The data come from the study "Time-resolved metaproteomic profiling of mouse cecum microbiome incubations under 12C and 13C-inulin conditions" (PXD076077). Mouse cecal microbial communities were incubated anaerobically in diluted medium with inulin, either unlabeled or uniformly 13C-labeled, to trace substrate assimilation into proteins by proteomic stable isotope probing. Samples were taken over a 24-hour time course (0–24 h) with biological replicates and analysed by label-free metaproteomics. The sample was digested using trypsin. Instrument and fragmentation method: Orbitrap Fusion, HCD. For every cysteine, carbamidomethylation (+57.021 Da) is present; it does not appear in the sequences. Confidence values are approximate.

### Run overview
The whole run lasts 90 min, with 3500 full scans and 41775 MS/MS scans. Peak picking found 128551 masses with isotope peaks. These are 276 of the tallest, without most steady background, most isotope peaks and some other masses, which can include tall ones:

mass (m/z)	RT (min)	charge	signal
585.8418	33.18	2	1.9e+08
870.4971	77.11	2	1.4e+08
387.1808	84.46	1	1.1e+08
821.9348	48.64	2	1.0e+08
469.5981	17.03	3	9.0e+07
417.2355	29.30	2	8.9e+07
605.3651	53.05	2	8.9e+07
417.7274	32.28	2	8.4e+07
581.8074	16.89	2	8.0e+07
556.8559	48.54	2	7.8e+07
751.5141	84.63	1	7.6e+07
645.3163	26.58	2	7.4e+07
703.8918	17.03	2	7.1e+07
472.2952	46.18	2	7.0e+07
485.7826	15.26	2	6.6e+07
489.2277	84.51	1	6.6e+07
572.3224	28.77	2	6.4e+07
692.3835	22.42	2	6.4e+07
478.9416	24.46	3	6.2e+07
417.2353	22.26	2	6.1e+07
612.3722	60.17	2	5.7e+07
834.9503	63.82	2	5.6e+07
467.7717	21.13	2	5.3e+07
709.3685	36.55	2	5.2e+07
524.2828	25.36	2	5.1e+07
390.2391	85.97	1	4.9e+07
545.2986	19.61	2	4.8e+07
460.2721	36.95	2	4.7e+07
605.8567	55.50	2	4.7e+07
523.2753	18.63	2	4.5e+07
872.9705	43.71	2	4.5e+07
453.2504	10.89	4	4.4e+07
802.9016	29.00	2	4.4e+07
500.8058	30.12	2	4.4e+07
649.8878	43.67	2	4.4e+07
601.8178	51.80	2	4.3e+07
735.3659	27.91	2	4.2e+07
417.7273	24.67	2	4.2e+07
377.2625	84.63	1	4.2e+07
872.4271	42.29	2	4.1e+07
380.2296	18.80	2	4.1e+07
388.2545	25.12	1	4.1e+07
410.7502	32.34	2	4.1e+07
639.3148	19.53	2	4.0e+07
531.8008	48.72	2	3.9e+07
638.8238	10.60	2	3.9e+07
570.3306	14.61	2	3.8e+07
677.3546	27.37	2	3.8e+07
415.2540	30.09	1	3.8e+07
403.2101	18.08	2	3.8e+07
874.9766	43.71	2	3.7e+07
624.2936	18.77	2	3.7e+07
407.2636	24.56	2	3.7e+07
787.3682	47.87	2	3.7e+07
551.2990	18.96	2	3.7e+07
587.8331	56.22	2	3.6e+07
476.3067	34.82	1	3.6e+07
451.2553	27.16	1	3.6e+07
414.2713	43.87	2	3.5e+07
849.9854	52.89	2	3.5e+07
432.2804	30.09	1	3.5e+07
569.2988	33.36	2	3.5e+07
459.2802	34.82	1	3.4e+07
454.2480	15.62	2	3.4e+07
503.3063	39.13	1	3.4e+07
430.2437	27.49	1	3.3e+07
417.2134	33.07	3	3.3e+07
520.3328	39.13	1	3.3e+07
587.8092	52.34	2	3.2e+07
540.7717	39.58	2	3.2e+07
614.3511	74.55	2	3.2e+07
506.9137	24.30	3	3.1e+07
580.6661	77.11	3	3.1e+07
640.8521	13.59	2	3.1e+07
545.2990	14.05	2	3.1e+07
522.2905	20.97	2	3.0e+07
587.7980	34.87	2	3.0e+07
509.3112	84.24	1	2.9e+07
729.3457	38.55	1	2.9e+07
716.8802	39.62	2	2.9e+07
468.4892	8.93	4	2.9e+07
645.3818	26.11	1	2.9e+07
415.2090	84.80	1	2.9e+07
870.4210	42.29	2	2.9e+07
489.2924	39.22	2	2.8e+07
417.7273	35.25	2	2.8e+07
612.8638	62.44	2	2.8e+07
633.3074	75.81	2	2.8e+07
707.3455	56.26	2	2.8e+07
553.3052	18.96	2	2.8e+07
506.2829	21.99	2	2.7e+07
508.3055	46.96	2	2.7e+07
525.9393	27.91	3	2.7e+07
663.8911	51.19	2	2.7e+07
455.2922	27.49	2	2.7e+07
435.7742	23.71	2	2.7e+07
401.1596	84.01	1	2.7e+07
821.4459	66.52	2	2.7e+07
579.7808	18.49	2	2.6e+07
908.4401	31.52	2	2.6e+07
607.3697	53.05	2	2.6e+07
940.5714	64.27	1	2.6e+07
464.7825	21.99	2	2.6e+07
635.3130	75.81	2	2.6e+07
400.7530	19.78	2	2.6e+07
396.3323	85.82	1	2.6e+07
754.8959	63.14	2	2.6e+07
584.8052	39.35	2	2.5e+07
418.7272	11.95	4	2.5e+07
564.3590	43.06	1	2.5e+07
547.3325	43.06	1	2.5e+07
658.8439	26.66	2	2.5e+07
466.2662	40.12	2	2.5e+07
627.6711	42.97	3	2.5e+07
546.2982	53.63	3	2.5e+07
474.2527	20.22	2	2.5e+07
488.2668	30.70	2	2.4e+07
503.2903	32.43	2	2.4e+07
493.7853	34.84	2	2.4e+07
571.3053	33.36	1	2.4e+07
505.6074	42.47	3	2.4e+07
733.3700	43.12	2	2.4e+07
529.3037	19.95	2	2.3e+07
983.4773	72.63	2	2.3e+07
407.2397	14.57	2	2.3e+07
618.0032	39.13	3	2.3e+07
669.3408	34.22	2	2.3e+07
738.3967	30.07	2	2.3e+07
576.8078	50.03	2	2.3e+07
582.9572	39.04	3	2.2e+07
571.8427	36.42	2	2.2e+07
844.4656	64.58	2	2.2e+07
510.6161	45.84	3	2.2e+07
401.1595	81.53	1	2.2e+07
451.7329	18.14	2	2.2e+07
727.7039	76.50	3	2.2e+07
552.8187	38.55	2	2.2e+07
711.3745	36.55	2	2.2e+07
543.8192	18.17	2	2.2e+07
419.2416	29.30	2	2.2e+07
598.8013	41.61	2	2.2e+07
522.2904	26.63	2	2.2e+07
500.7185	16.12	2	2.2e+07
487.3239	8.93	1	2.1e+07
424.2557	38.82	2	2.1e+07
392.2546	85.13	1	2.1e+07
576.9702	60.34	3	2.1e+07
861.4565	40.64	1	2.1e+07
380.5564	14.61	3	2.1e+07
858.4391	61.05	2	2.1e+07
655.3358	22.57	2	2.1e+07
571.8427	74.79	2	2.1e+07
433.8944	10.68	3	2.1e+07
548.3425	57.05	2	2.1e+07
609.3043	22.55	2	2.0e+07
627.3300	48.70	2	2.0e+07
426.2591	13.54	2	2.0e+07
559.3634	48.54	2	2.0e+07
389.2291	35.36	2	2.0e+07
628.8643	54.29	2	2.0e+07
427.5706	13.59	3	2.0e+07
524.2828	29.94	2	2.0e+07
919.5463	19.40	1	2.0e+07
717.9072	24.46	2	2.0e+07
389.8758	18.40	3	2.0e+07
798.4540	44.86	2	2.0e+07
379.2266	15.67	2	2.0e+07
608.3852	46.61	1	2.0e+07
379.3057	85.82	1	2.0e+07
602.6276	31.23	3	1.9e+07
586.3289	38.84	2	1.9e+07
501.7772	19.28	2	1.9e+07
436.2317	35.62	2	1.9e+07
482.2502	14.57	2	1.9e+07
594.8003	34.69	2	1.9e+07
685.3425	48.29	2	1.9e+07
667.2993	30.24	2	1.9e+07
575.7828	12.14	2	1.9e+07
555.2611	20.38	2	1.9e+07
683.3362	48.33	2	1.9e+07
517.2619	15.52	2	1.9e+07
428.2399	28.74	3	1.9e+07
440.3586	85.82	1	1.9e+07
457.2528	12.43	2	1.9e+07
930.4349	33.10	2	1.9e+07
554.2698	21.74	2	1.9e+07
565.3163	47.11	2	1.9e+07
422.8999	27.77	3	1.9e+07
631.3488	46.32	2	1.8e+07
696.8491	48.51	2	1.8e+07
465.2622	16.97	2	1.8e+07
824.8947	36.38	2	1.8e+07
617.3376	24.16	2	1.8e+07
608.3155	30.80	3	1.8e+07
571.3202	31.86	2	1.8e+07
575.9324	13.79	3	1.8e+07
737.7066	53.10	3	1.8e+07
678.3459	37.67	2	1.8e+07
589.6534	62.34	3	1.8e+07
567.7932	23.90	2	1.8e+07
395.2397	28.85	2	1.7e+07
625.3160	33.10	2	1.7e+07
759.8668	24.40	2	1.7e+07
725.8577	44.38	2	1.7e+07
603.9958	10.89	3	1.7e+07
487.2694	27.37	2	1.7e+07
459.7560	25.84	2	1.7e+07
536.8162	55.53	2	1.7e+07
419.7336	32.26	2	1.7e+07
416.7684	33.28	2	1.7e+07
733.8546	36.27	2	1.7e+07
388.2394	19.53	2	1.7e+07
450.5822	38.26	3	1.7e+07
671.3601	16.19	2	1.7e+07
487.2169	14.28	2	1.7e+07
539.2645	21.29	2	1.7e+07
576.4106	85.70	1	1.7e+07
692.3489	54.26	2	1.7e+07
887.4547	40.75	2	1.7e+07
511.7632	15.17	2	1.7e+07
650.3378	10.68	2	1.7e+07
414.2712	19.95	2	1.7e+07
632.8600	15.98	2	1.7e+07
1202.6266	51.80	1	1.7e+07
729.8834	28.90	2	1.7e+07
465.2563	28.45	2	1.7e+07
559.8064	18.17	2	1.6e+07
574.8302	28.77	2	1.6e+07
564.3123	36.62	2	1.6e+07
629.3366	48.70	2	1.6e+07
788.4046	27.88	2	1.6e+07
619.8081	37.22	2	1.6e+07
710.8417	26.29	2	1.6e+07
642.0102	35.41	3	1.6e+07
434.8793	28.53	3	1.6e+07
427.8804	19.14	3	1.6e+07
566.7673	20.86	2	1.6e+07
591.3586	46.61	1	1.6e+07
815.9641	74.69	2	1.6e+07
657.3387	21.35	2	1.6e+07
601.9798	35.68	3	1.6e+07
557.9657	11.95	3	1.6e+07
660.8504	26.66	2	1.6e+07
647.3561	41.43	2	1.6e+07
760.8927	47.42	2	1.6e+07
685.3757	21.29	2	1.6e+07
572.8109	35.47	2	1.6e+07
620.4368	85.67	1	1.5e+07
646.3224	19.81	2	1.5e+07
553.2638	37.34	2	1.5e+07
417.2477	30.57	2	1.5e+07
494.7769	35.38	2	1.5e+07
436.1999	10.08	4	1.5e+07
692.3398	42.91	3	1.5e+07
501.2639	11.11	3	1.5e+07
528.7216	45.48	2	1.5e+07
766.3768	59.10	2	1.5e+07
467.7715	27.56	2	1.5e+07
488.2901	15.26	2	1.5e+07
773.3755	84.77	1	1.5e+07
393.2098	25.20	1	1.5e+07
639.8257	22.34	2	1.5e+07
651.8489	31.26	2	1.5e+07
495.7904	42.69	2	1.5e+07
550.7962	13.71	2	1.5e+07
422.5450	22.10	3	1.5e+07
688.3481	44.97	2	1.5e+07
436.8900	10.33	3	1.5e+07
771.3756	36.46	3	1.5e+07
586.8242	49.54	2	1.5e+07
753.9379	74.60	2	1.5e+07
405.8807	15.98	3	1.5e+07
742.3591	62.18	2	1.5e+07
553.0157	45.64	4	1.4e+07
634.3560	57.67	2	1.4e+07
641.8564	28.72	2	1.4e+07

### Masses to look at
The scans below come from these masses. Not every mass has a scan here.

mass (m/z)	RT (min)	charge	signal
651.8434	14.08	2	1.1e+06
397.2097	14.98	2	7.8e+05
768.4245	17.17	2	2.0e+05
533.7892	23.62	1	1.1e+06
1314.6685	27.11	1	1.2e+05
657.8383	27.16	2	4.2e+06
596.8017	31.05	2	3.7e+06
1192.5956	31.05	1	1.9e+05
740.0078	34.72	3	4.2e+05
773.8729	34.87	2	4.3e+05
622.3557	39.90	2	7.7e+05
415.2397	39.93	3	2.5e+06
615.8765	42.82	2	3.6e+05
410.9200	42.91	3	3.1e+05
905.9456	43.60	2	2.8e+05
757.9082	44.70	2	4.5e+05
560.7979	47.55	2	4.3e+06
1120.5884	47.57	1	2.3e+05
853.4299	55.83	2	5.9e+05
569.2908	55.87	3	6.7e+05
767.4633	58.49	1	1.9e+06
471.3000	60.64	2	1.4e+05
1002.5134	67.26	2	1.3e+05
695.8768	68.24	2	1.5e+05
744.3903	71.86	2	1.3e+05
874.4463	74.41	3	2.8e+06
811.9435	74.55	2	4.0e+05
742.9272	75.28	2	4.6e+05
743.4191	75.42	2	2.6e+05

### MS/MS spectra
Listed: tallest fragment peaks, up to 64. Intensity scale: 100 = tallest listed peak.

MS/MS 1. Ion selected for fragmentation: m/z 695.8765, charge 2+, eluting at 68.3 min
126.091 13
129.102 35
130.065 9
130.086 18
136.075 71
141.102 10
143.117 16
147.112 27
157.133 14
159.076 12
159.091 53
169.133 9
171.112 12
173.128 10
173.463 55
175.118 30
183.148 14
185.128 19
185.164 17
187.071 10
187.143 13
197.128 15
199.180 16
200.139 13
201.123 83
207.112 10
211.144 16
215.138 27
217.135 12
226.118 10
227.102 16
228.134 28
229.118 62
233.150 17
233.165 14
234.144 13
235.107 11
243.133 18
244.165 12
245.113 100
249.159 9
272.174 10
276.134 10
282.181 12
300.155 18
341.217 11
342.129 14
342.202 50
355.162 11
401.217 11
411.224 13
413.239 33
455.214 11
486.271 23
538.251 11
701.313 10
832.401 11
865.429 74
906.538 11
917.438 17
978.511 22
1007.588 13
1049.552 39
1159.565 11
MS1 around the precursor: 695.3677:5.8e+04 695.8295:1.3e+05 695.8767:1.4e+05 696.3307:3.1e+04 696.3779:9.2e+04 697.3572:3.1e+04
Annotation: y_1-H2O (129.102) | y_1-NH3 (130.086) | imm. Y (136.075) | y_1 (147.112) | a_2 (201.123) | b_2 (229.118) | internal ALP (282.181) | internal PDE (342.129) | b_3 (342.202) | y_3 (411.224) | b_4 (413.239) | internal LPDE (455.214) | y_7 (865.429) | y_8 (978.511) | y_9 (1049.552)
Possible peptides:
#1 DLIALPDELTYK [secure]

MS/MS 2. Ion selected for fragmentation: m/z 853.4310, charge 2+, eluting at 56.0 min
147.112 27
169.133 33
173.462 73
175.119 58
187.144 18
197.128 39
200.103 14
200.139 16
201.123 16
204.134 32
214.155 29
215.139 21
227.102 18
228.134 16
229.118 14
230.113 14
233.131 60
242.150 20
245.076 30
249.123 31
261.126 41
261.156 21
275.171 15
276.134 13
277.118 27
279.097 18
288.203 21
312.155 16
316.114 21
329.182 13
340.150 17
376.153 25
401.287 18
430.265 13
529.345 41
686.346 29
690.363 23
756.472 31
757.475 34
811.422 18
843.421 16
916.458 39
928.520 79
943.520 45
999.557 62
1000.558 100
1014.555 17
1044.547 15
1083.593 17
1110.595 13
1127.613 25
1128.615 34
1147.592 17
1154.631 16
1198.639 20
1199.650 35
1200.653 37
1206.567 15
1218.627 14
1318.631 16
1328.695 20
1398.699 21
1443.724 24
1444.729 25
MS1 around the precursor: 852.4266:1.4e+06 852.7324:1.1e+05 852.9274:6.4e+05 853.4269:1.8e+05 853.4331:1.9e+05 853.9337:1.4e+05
Annotation: y_1 (147.112) | y_2 (204.134) | y_3 (275.171) | b_2 (279.097) | y_8 (916.458) | y_9 (1044.547)
Possible peptides:
#1 YDAQALKPFSYFAGK [probable]
Probable second peptide in the scan: QLDEAM(ox)AGDNIGALLR (2+, m/z 851.93): y_1 (175.119) | b_2 (242.150) | y_2 (288.203) | y_3 (401.287) | y_5 (529.345) | y_7 (756.472) | y_9 (928.520) | y_10 (999.557)

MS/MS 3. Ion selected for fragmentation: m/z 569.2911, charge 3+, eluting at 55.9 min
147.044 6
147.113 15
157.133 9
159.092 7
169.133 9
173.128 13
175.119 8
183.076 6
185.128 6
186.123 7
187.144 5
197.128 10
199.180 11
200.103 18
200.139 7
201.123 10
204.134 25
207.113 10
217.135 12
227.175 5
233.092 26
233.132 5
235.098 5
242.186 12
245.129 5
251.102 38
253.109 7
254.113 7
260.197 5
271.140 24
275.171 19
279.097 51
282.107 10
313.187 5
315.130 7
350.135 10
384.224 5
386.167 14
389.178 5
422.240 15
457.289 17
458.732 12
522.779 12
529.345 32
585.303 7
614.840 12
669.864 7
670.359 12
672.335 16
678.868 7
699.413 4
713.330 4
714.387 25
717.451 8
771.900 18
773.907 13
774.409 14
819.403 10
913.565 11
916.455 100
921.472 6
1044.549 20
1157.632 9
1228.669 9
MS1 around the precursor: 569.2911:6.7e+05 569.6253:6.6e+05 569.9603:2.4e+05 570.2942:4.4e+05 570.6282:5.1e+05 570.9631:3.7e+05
Same neutral mass as scan 2, at another charge and at about the same time. Shared peaks include that scan's b_2, y_1, y_2, y_3, y_8 and y_9.
Annotation: y_1 (147.113) | internal AL-CO (157.133) | internal AL (185.128) | y_2-H2O (186.123) | internal AQ (200.103) | y_2 (204.134) | internal PF-CO (217.135) | internal LK (242.186) | internal PF (245.129) | a_2 (251.102) | internal AQA (271.140) | y_3 (275.171) | b_2 (279.097) | internal QAL (313.187) | internal DAQ (315.130) | b_3 (350.135) | internal AQAL (384.224) | internal DAQA (386.167) | y_4 (422.240) | y_8 2+ (458.732) | y_9 2+ (522.779) | y_5 (585.303) | y_11 2+ (614.840) | y_12-H2O 2+ (669.864) | y_12-NH3 2+ (670.359) | y_6 (672.335) | y_12 2+ (678.868) | internal PFSYFA (713.330) | y_13 2+ (714.387) | y_14 2+ (771.900) | y_7 (819.403) | y_8 (916.455) | y_9 (1044.549) | y_10 (1157.632) | y_11 (1228.669)
Possible peptides:
#1 YDAQALKPFSYFAGK [secure]

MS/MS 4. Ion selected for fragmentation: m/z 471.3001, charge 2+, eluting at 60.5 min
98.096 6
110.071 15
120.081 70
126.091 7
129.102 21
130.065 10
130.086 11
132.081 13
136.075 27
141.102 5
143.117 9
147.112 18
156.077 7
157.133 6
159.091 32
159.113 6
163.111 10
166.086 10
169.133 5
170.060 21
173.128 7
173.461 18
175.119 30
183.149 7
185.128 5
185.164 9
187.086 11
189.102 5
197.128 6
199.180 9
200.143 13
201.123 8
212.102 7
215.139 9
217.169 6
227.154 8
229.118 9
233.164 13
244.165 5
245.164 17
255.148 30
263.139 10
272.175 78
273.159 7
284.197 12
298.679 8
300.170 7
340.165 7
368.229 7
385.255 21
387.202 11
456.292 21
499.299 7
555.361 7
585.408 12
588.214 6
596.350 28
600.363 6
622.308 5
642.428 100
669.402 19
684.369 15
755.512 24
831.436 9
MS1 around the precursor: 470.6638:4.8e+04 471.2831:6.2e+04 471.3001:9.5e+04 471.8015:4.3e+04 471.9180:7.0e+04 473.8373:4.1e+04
Annotation: imm. W (159.091) | y_1 (175.119) | a_2 (272.175) | internal IGL (284.197) | b_2 (300.170) | y_5 (585.408) | y_6 (642.428) | y_7 (755.512)
Possible peptides:
#1 WIGLLIAR [probable]

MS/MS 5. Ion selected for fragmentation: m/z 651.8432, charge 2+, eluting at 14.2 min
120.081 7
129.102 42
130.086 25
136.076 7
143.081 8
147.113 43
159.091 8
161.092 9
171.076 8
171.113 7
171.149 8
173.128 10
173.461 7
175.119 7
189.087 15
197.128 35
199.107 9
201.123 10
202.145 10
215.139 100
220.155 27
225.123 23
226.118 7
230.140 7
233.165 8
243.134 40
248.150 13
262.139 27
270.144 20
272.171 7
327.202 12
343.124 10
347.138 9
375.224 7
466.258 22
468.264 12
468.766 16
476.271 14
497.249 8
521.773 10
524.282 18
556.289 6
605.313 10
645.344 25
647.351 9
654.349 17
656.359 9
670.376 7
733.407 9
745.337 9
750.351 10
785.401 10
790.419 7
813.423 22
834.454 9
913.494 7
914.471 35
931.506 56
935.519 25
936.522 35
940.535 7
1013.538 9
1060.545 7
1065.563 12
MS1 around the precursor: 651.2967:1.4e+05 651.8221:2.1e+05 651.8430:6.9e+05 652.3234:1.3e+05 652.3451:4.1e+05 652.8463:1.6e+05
Annotation: y_1-H2O (129.102) | y_1-NH3 (130.086) | y_1 (147.113) | internal PT-CO (171.113) | internal PT (199.107) | a_2 (215.139) | b_2-H2O (225.123) | b_2 (243.134) | y_2 (262.139) | internal PTK (327.202) | y_3 (375.224) | y_8 2+ (466.258) | y_4 (476.271) | y_9-H2O 2+ (521.773) | y_5 (605.313) | internal PTKETL (670.376) | y_6 (733.407) | y_7 (834.454) | y_8-H2O (913.494) | y_8 (931.506) | y_9 (1060.545)
Possible peptides:
#1 ELEPTKETLDK [secure]

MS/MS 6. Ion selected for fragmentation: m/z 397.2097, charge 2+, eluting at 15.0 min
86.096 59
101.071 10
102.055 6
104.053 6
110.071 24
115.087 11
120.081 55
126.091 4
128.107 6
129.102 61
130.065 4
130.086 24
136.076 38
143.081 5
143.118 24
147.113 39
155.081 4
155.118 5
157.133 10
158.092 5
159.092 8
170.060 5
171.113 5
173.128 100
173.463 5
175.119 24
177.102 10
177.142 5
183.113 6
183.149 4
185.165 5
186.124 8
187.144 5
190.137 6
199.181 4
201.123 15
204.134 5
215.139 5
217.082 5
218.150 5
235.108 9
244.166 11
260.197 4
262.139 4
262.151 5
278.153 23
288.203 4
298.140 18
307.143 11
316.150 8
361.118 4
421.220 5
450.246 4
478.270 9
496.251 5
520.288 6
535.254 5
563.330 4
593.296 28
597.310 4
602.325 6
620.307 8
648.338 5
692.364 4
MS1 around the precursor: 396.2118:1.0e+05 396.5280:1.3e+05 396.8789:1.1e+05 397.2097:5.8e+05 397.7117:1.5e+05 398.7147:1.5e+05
Annotation: imm. L/I (86.096) | imm. M (104.053) | y_1-H2O (129.102) | y_1-NH3 (130.086) | y_1 (147.113) | a_2 (173.128) | b_2-H2O (183.113) | b_2 (201.123) | y_2 (278.153) | b_3-H2O (298.140) | b_3 (316.150) | y_4 (478.270) | y_5 (593.296) | y_6 (692.364)
Possible peptides:
#1 TVDSLMK [favoured]

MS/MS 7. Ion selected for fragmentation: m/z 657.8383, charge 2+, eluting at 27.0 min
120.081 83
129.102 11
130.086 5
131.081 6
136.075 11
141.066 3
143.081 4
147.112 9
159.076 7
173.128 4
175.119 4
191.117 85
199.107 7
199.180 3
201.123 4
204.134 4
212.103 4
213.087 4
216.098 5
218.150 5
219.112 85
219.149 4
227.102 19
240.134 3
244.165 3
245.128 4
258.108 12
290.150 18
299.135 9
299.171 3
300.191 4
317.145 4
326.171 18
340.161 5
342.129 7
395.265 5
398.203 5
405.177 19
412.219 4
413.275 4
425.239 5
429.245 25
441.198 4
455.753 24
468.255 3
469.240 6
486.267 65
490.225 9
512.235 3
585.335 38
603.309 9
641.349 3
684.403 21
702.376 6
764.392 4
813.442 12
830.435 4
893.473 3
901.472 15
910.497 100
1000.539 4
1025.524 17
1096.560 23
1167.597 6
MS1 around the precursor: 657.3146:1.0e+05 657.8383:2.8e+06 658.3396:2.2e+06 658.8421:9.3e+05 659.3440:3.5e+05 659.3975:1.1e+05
Annotation: imm. F (120.081) | y_1-H2O (129.102) | y_1-NH3 (130.086) | internal AA (143.081) | y_1 (147.112) | a_2 (191.117) | internal PE-CO (199.107) | y_2-NH3 (201.123) | internal PN (212.103) | internal DP (213.087) | y_2 (218.150) | b_2 (219.112) | internal PE (227.102) | internal AAD (258.108) | b_3 (290.150) | internal PEV (326.171) | internal GPNA (340.161) | internal DPE (342.129) | b_4 (405.177) | y_4-NH3 (412.219) | internal PEVV (425.239) | y_4 (429.245) | internal DPEV (441.198) | y_9 2+ (455.753) | y_5-NH3 (469.240) | y_5 (486.267) | y_6 (585.335) | y_7 (684.403) | y_8 (813.442) | y_9-NH3 (893.473) | y_9 (910.497) | y_10 (1025.524) | y_11 (1096.560) | y_12 (1167.597)
Possible peptides:
#1 FAADPEVVGPNAK [secure]

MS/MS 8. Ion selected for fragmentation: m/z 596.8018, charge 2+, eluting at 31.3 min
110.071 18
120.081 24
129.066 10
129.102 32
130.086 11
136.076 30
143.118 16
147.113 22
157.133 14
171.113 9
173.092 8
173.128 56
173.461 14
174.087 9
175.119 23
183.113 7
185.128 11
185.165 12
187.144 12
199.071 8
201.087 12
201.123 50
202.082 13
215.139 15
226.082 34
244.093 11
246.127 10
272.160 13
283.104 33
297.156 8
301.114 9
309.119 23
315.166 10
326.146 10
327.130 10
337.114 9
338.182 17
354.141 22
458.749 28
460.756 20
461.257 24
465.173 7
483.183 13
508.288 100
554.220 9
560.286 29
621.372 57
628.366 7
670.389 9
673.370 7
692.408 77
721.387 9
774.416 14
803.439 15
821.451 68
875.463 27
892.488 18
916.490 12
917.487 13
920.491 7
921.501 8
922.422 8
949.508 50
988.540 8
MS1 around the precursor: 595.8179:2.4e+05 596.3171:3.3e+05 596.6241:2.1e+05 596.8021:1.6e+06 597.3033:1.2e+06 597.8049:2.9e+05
Annotation: internal GA (129.066) | imm. Y (136.076) | internal IG-CO (143.118) | internal AI-CO (157.133) | internal IG (171.113) | internal AE-CO (173.092) | y_1 (175.119) | internal AI (185.128) | internal AE (201.087) | b_2-H2O (226.082) | b_2 (244.093) | b_3-H2O (283.104) | b_3 (301.114) | y_2 (338.182) | b_4-H2O (354.141) | b_5-H2O (483.183) | y_4 (508.288) | b_6-H2O (554.220) | y_5 (621.372) | y_6 (692.408) | y_7-H2O (803.439) | y_7 (821.451) | y_8-NH3 (875.463) | y_8 (892.488) | y_9 (949.508)
Possible peptides:
#1 ENGAEAIGLYR [secure]

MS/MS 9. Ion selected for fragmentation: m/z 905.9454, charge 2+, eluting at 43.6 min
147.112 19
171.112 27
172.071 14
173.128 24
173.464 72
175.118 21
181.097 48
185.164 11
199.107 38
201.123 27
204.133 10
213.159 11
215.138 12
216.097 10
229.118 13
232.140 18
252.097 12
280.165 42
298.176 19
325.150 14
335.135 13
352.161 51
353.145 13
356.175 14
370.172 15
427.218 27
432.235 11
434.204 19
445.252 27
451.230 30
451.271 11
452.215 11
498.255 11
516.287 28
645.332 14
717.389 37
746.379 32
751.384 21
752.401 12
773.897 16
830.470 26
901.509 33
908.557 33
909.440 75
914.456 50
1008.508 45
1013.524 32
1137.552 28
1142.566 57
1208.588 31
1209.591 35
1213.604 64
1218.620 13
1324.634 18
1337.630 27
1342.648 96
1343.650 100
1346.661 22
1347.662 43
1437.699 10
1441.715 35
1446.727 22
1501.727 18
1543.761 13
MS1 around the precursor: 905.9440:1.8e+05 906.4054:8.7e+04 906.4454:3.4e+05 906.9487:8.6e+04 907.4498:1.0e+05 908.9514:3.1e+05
Annotation: -
Possible peptides: unassigned

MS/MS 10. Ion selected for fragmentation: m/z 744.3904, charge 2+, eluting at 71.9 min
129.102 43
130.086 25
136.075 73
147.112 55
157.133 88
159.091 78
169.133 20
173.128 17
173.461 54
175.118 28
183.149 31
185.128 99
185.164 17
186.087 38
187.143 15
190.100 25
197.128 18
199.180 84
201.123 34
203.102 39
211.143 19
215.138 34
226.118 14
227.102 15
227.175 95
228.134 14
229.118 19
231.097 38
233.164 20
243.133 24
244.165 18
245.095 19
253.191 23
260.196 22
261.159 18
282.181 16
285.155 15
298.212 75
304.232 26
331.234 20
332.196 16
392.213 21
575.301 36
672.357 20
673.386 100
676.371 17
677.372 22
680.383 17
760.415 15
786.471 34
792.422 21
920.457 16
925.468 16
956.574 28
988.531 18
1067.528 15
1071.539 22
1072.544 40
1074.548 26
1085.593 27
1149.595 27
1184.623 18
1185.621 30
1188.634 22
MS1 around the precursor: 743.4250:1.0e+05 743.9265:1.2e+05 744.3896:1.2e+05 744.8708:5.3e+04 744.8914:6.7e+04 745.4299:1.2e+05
Annotation: y_1-H2O (129.102) | y_1-NH3 (130.086) | y_1 (147.112) | imm. W (159.091) | a_2 (203.102) | b_2 (231.097) | internal LPA (282.181) | y_4 (392.213) | y_7 (673.386) | y_8 (786.471) | y_10 (956.574)
Possible peptides:
#1 TEWDGLLPALTSGK [probable]

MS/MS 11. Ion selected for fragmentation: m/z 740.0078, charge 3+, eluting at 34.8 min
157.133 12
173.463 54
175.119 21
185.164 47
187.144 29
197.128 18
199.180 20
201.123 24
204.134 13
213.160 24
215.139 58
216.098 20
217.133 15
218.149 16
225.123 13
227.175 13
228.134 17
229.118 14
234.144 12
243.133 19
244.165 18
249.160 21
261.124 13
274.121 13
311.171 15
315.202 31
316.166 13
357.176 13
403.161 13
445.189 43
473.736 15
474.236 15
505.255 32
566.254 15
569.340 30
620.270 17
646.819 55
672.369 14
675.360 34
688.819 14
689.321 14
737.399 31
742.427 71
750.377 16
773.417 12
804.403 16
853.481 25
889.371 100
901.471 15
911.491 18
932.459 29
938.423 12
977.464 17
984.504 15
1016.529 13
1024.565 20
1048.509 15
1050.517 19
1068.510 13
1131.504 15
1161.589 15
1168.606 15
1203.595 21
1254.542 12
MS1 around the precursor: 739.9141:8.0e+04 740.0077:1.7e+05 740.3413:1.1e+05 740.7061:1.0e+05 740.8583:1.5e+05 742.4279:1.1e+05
Annotation: y_2 (234.144) | y_8 2+ (445.189) | y_5 (620.270) | y_8 (889.371) | b_9 (1024.565) | b_11 (1168.606)
Possible peptides:
#1 LGIHQINTFSGCPGDCPESK via the M+1 peak [uncertain]

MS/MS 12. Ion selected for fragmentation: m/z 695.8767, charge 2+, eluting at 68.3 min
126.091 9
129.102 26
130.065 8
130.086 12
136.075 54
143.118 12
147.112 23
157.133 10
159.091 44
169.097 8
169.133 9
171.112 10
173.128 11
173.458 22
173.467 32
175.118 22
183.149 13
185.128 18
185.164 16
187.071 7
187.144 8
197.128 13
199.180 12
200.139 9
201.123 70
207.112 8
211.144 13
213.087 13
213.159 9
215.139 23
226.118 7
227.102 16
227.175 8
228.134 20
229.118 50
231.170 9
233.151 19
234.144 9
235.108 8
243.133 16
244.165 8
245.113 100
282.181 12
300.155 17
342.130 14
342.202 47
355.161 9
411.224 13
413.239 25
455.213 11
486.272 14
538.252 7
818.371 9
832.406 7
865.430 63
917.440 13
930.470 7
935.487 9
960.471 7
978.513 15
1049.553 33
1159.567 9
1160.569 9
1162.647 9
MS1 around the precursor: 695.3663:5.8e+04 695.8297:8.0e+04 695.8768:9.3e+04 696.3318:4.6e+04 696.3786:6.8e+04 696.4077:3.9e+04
Same precursor as scan 1 and at about the same time. Recurring here: that scan's b_2, b_3, b_4, y_1, y_3, y_7, y_8 and y_9.
Annotation: y_1-H2O (129.102) | y_1-NH3 (130.086) | imm. Y (136.075) | y_1 (147.112) | a_2 (201.123) | b_2 (229.118) | internal ALP (282.181) | internal PDE (342.130) | b_3 (342.202) | y_3 (411.224) | b_4 (413.239) | internal LPDE (455.213) | y_7 (865.430) | y_8 (978.513) | y_9 (1049.553)
Possible peptides:
#1 DLIALPDELTYK [secure]

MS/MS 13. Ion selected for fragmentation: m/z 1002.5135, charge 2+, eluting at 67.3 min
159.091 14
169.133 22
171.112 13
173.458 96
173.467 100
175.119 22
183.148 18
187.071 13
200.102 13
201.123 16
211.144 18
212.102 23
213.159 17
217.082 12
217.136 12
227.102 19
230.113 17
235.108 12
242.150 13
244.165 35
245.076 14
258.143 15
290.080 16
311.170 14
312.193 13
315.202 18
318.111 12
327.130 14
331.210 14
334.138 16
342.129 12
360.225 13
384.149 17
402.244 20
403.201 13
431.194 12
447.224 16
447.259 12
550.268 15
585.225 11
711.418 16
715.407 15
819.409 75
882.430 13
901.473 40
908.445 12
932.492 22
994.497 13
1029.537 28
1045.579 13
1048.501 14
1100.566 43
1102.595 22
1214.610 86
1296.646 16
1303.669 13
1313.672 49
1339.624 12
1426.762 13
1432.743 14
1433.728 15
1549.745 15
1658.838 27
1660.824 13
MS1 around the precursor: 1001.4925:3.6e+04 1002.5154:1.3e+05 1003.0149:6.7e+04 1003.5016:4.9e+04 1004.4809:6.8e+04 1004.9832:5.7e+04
Annotation: y_1 (175.119) | a_2 (217.136) | internal MGE (318.111) | y_3 (331.210) | internal GEF (334.138) | internal FLV (360.225) | y_4 (402.244) | a_4 (403.201) | b_4 (431.194) | internal GEFL (447.224) | y_7 (715.407) | y_9 (901.473) | y_10 (1029.537) | y_11 (1100.566) | y_12 (1214.610) | y_13-NH3 (1296.646) | y_13 (1313.672) | y_14 (1426.762)
Possible peptides:
#1 LMGEFLVNAQGEDVVAGVR [secure]

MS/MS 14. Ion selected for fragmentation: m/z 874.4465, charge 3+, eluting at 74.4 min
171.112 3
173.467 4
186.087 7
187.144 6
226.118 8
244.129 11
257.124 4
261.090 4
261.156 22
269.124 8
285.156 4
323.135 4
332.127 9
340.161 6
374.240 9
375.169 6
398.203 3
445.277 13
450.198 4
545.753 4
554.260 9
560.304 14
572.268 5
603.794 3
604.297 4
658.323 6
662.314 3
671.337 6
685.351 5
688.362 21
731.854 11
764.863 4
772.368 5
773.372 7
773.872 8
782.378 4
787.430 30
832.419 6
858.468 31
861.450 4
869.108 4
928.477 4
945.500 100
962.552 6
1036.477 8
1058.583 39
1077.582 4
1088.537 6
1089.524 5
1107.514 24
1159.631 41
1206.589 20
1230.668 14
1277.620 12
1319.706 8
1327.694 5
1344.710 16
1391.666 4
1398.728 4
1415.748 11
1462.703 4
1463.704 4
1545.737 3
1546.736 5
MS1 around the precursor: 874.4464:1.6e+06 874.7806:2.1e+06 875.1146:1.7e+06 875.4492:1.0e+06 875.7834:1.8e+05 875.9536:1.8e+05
Annotation: -
Possible peptides: none found

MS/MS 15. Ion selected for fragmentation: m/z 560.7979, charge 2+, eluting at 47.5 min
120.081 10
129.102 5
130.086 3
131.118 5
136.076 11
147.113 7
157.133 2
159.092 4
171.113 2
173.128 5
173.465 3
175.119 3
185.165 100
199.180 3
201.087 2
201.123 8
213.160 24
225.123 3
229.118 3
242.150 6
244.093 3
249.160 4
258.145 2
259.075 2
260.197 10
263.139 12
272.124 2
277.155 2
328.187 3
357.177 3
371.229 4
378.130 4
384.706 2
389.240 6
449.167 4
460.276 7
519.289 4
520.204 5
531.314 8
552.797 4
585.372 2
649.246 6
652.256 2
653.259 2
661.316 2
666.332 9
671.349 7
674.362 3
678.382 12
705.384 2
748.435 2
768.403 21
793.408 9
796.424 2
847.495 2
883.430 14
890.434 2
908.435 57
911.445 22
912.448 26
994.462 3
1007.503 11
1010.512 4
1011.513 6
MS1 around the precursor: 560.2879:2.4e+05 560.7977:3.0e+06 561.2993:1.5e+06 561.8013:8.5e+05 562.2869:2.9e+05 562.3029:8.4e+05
Annotation: imm. F (120.081) | y_1-H2O (129.102) | y_1-NH3 (130.086) | y_1 (147.113) | a_2 (185.165) | internal AE (201.087) | b_2 (213.160) | y_2 (260.197) | internal AAE (272.124) | b_3 (328.187) | y_3-H2O (371.229) | internal DDF (378.130) | y_3 (389.240) | internal DDFA (449.167) | y_4 (460.276) | y_5 (531.314) | b_6 (661.316) | y_6 (678.382) | y_7 (793.408) | y_8 (908.435) | y_9 (1007.503)
Possible peptides:
#1 LVDDFAAELK [secure]

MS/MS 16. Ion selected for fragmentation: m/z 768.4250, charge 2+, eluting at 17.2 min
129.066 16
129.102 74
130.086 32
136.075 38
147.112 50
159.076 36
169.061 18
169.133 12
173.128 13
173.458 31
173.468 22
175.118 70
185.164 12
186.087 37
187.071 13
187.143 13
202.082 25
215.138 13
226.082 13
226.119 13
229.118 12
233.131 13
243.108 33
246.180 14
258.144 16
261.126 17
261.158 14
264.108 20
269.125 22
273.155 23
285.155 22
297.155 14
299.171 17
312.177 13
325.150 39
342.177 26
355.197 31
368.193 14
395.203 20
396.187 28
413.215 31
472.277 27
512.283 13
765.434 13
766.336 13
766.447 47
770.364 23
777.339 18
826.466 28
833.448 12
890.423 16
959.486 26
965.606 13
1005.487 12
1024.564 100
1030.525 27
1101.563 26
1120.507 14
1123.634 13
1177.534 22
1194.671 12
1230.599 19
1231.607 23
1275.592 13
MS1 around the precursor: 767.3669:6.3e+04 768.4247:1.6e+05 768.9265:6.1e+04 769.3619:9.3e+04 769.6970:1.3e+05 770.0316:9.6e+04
Annotation: y_1-H2O (129.102) | y_1-NH3 (130.086) | y_1 (147.112) | b_2-NH3 (226.082) | b_2 (243.108) | y_2-H2O (258.144) | internal NVA (285.155) | b_3-NH3 (325.150) | b_3 (342.177) | internal PEK (355.197) | b_4-H2O (395.203) | b_4-NH3 (396.187) | b_4 (413.215) | y_4 (472.277) | b_5 (512.283) | y_7 (826.466) | y_9 (1024.564) | y_10 (1123.634) | y_11 (1194.671)
Possible peptides:
#1 QNVAVPTPEKPVEK [secure]

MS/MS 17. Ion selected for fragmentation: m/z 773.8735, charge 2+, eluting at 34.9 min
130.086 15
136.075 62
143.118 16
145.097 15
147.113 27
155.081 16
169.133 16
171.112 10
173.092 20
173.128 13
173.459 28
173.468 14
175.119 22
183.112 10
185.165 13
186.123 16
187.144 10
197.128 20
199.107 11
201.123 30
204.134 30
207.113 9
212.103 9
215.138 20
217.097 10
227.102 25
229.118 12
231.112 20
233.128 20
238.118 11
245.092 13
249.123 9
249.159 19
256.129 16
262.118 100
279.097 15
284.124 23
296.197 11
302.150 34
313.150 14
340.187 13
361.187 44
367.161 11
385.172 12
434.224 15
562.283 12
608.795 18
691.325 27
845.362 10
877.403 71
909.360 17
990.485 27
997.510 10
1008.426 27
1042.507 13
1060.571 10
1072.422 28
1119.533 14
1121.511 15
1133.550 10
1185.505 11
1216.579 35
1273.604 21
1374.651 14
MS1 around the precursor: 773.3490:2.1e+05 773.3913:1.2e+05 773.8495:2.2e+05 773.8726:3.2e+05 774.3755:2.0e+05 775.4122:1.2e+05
Annotation: y_1-NH3 (130.086) | a_2 (145.097) | y_1 (147.113) | b_2-H2O (155.081) | b_2 (173.092) | y_2-H2O (186.123) | y_2 (204.134) | b_3-H2O (256.129) | internal GPE (284.124) | b_4-H2O (313.150) | internal PEI (340.187) | internal TGPE (385.172) | y_4 (434.224) | y_5 (562.283) | y_10 2+ (608.795) | y_6 (691.325) | y_7 (877.403) | y_8 (990.485) | y_9 (1119.533) | y_10 (1216.579) | y_11 (1273.604) | y_12 (1374.651)
Possible peptides:
#1 ATTGPEIWEQTEGK [secure]

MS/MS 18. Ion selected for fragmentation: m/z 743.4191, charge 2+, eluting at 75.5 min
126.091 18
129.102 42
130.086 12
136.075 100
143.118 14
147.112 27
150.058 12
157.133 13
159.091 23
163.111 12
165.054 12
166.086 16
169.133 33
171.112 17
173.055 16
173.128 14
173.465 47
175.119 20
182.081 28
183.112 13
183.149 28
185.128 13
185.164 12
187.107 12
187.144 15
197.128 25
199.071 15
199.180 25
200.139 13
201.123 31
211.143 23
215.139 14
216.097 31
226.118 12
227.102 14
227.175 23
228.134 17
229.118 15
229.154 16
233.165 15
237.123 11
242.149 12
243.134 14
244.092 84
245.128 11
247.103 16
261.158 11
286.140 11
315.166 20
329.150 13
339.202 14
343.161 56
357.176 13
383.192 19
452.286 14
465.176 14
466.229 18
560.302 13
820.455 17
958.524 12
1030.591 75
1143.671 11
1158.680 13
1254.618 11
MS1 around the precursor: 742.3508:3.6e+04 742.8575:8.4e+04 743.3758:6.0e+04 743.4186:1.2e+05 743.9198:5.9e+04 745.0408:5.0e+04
Annotation: y_1-H2O (129.102) | y_1-NH3 (130.086) | y_1 (147.112) | b_2 (173.055) | a_3 (216.097) | internal GAV (228.134) | b_3 (244.092) | internal IN(deam)G (286.140) | a_4 (315.166) | b_4 (343.161) | internal QIN(deam) (357.176) | internal PILQ (452.286) | y_4 (466.229) | y_7 (820.455) | y_9 (1030.591) | y_10 (1143.671)
Possible peptides:
#1 DGAVIPILQIN(deam)GFK [probable]

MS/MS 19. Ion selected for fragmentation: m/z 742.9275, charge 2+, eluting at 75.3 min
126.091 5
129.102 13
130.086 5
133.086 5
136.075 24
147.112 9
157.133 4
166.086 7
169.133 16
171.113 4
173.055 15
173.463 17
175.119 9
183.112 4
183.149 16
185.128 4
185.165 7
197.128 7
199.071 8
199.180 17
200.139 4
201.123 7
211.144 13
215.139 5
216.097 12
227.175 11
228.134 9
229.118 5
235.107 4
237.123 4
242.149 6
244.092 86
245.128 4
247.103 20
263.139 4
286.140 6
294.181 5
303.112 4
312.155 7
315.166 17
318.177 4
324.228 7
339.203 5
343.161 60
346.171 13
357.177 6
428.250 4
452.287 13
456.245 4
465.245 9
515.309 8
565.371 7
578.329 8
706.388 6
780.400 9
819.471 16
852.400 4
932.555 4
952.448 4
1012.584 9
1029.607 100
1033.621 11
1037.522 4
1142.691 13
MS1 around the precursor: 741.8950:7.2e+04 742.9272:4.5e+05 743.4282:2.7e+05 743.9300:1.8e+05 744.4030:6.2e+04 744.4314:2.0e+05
Compared with scan 18, the neutral mass is about 0.98 Da lighter. Recurring here: that scan's b_2, b_3, b_4 and y_1. Moved by the same mass: that scan's y_4 to 465.245, y_7 to 819.471, y_9 to 1029.607, y_10 to 1142.691.
Annotation: y_1-H2O (129.102) | y_1-NH3 (130.086) | y_1 (147.112) | internal AV (171.113) | b_2 (173.055) | internal IP-CO (183.149) | internal IL-CO (199.180) | internal IN-CO (200.139) | internal IP (211.144) | a_3 (216.097) | internal IL (227.175) | internal IN (228.134) | internal LQ (242.149) | b_3 (244.092) | y_2 (294.181) | a_4 (315.166) | internal IPI (324.228) | b_4 (343.161) | a_5 (428.250) | internal PILQ (452.287) | b_5 (456.245) | y_4 (465.245) | y_9 2+ (515.309) | internal PILQI (565.371) | y_5 (578.329) | y_6 (706.388) | y_7 (819.471) | y_8 (932.555) | y_9-NH3 (1012.584) | y_9 (1029.607) | y_10 (1142.691)
Possible peptides:
#1 DGAVIPILQINGFK [secure]

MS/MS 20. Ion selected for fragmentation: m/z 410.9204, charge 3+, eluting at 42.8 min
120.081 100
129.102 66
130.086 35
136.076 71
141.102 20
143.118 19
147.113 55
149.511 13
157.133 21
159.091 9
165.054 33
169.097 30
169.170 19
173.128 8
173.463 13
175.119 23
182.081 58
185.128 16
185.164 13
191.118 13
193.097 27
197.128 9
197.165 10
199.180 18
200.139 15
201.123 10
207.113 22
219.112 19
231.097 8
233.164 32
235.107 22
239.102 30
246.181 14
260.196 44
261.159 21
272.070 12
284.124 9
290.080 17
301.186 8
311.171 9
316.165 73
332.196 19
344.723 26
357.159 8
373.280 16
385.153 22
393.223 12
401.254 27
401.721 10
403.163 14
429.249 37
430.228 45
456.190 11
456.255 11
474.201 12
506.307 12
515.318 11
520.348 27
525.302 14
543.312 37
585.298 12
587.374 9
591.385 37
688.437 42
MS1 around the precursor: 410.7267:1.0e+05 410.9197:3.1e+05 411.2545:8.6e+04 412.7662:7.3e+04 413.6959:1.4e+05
Annotation: imm. F (120.081) | y_1-H2O (129.102) | y_1-NH3 (130.086) | y_1 (147.113) | b_2 (200.139) | y_2 (260.196) | b_3 (301.186) | internal PAF (316.165) | internal AFI (332.196) | y_6 2+ (344.723) | y_3 (373.280) | internal LPAF (429.249) | b_4 (430.228) | a_5 (515.318) | y_4 (520.348) | b_5-H2O (525.302) | b_5 (543.312) | y_5 (591.385) | y_6 (688.437)
Possible peptides:
#1 KATELPAFIIK [secure]

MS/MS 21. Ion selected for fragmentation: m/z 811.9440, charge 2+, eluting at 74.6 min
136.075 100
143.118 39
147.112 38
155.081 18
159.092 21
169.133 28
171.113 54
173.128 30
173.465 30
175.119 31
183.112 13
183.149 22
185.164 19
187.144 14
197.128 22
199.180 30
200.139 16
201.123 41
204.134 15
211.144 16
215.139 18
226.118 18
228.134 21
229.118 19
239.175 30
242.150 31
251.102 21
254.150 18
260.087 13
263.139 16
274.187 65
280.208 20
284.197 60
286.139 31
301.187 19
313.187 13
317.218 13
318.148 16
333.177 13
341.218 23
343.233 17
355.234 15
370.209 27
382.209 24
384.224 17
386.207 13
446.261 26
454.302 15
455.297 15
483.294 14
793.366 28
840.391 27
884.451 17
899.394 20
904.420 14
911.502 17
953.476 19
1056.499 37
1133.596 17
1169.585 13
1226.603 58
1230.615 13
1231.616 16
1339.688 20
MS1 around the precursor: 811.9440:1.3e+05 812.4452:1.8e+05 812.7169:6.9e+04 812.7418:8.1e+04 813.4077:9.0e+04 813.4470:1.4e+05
Annotation: imm. Y (136.075) | a_2 (143.118) | y_1 (147.112) | b_2 (171.113) | internal GLG (228.134) | b_3 (284.197) | internal LGD (286.139) | y_3 (333.177) | internal IGLG (341.218) | internal AIIG (355.234) | y_4 (446.261) | b_5 (454.302) | y_7 (884.451) | y_9 (1056.499) | y_10 (1169.585) | y_11 (1226.603) | y_12 (1339.688)
Possible peptides:
#1 VAIIGLGDFYQLGEK [secure]

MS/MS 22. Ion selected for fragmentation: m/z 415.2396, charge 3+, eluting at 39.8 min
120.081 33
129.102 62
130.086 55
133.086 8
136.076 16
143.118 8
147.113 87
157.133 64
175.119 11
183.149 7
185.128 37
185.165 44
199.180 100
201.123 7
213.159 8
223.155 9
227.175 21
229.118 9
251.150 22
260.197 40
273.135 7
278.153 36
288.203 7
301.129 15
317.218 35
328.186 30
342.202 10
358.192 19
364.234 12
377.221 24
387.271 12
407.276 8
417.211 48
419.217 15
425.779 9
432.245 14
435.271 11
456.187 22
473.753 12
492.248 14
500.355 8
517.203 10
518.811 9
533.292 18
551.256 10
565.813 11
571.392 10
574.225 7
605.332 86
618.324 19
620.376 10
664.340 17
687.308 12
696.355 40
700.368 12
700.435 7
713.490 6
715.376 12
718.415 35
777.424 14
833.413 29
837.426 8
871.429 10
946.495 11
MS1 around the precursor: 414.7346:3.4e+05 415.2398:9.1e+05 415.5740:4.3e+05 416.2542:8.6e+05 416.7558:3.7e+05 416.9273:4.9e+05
Annotation: y_1-H2O (129.102) | y_1-NH3 (130.086) | imm. Y (136.076) | y_1 (147.113) | a_2 (157.133) | b_2 (185.128) | y_2 (260.197) | y_3 (317.218) | internal LLH (364.234) | y_7 2+ (417.211) | y_4 (432.245) | internal ALLH (435.271) | y_8 2+ (473.753) | internal HYTD (517.203) | y_5 (533.292) | y_10 2+ (565.813) | y_6 (696.355) | y_7 (833.413) | y_8 (946.495)
Possible peptides:
#1 IALLHYTDGIK [secure]

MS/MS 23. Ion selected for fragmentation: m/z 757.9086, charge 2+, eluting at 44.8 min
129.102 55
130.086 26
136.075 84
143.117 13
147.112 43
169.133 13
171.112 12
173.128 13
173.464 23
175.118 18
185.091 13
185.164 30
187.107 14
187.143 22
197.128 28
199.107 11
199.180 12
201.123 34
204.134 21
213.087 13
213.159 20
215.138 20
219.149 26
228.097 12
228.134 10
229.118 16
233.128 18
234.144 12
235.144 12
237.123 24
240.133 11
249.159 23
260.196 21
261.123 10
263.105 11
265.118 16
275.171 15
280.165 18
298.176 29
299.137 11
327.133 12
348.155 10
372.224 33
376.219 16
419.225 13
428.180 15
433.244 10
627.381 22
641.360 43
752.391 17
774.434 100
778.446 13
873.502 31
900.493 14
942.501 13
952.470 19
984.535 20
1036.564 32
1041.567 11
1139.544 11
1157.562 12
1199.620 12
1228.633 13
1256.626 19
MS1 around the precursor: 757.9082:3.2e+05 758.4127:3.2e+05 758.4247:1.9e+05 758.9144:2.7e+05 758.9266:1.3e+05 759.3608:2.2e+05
Annotation: y_1-H2O (129.102) | y_1-NH3 (130.086) | imm. Y (136.075) | y_1 (147.112) | a_2 (187.143) | b_2-H2O (197.128) | b_2 (215.138) | y_2 (275.171) | b_3-H2O (298.176) | y_3 (376.219) | internal TYY (428.180) | y_7 (774.434) | y_8 (873.502) | y_9 (1036.564) | y_10 (1199.620)
Possible peptides:
#1 LTTYYVPTSLTQK [secure]

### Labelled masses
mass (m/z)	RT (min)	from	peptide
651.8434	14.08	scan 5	ELEPTKETLDK
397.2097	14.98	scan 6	TVDSLMK (uncertain)
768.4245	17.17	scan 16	QNVAVPTPEKPVEK
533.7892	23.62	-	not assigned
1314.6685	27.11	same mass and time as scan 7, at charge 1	FAADPEVVGPNAK
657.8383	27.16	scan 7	FAADPEVVGPNAK
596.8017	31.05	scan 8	ENGAEAIGLYR
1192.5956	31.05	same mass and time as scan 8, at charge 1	ENGAEAIGLYR
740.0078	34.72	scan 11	LGIHQINTFSGCPGDCPESK via the M+1 peak (uncertain)
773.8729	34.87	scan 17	ATTGPEIWEQTEGK
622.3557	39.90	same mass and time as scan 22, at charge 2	IALLHYTDGIK
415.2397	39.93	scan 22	IALLHYTDGIK
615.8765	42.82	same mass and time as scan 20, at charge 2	KATELPAFIIK
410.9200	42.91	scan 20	KATELPAFIIK
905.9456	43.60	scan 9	not assigned
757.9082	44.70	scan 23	LTTYYVPTSLTQK
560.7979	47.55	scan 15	LVDDFAAELK
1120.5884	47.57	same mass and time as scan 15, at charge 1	LVDDFAAELK
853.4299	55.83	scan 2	YDAQALKPFSYFAGK
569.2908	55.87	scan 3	YDAQALKPFSYFAGK
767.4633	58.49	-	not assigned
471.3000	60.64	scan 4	WIGLLIAR
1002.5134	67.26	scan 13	LMGEFLVNAQGEDVVAGVR
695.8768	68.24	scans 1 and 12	DLIALPDELTYK
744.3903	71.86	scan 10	TEWDGLLPALTSGK
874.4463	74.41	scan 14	not assigned
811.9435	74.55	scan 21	VAIIGLGDFYQLGEK
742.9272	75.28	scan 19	DGAVIPILQINGFK
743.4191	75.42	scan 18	DGAVIPILQIN(deam)GFK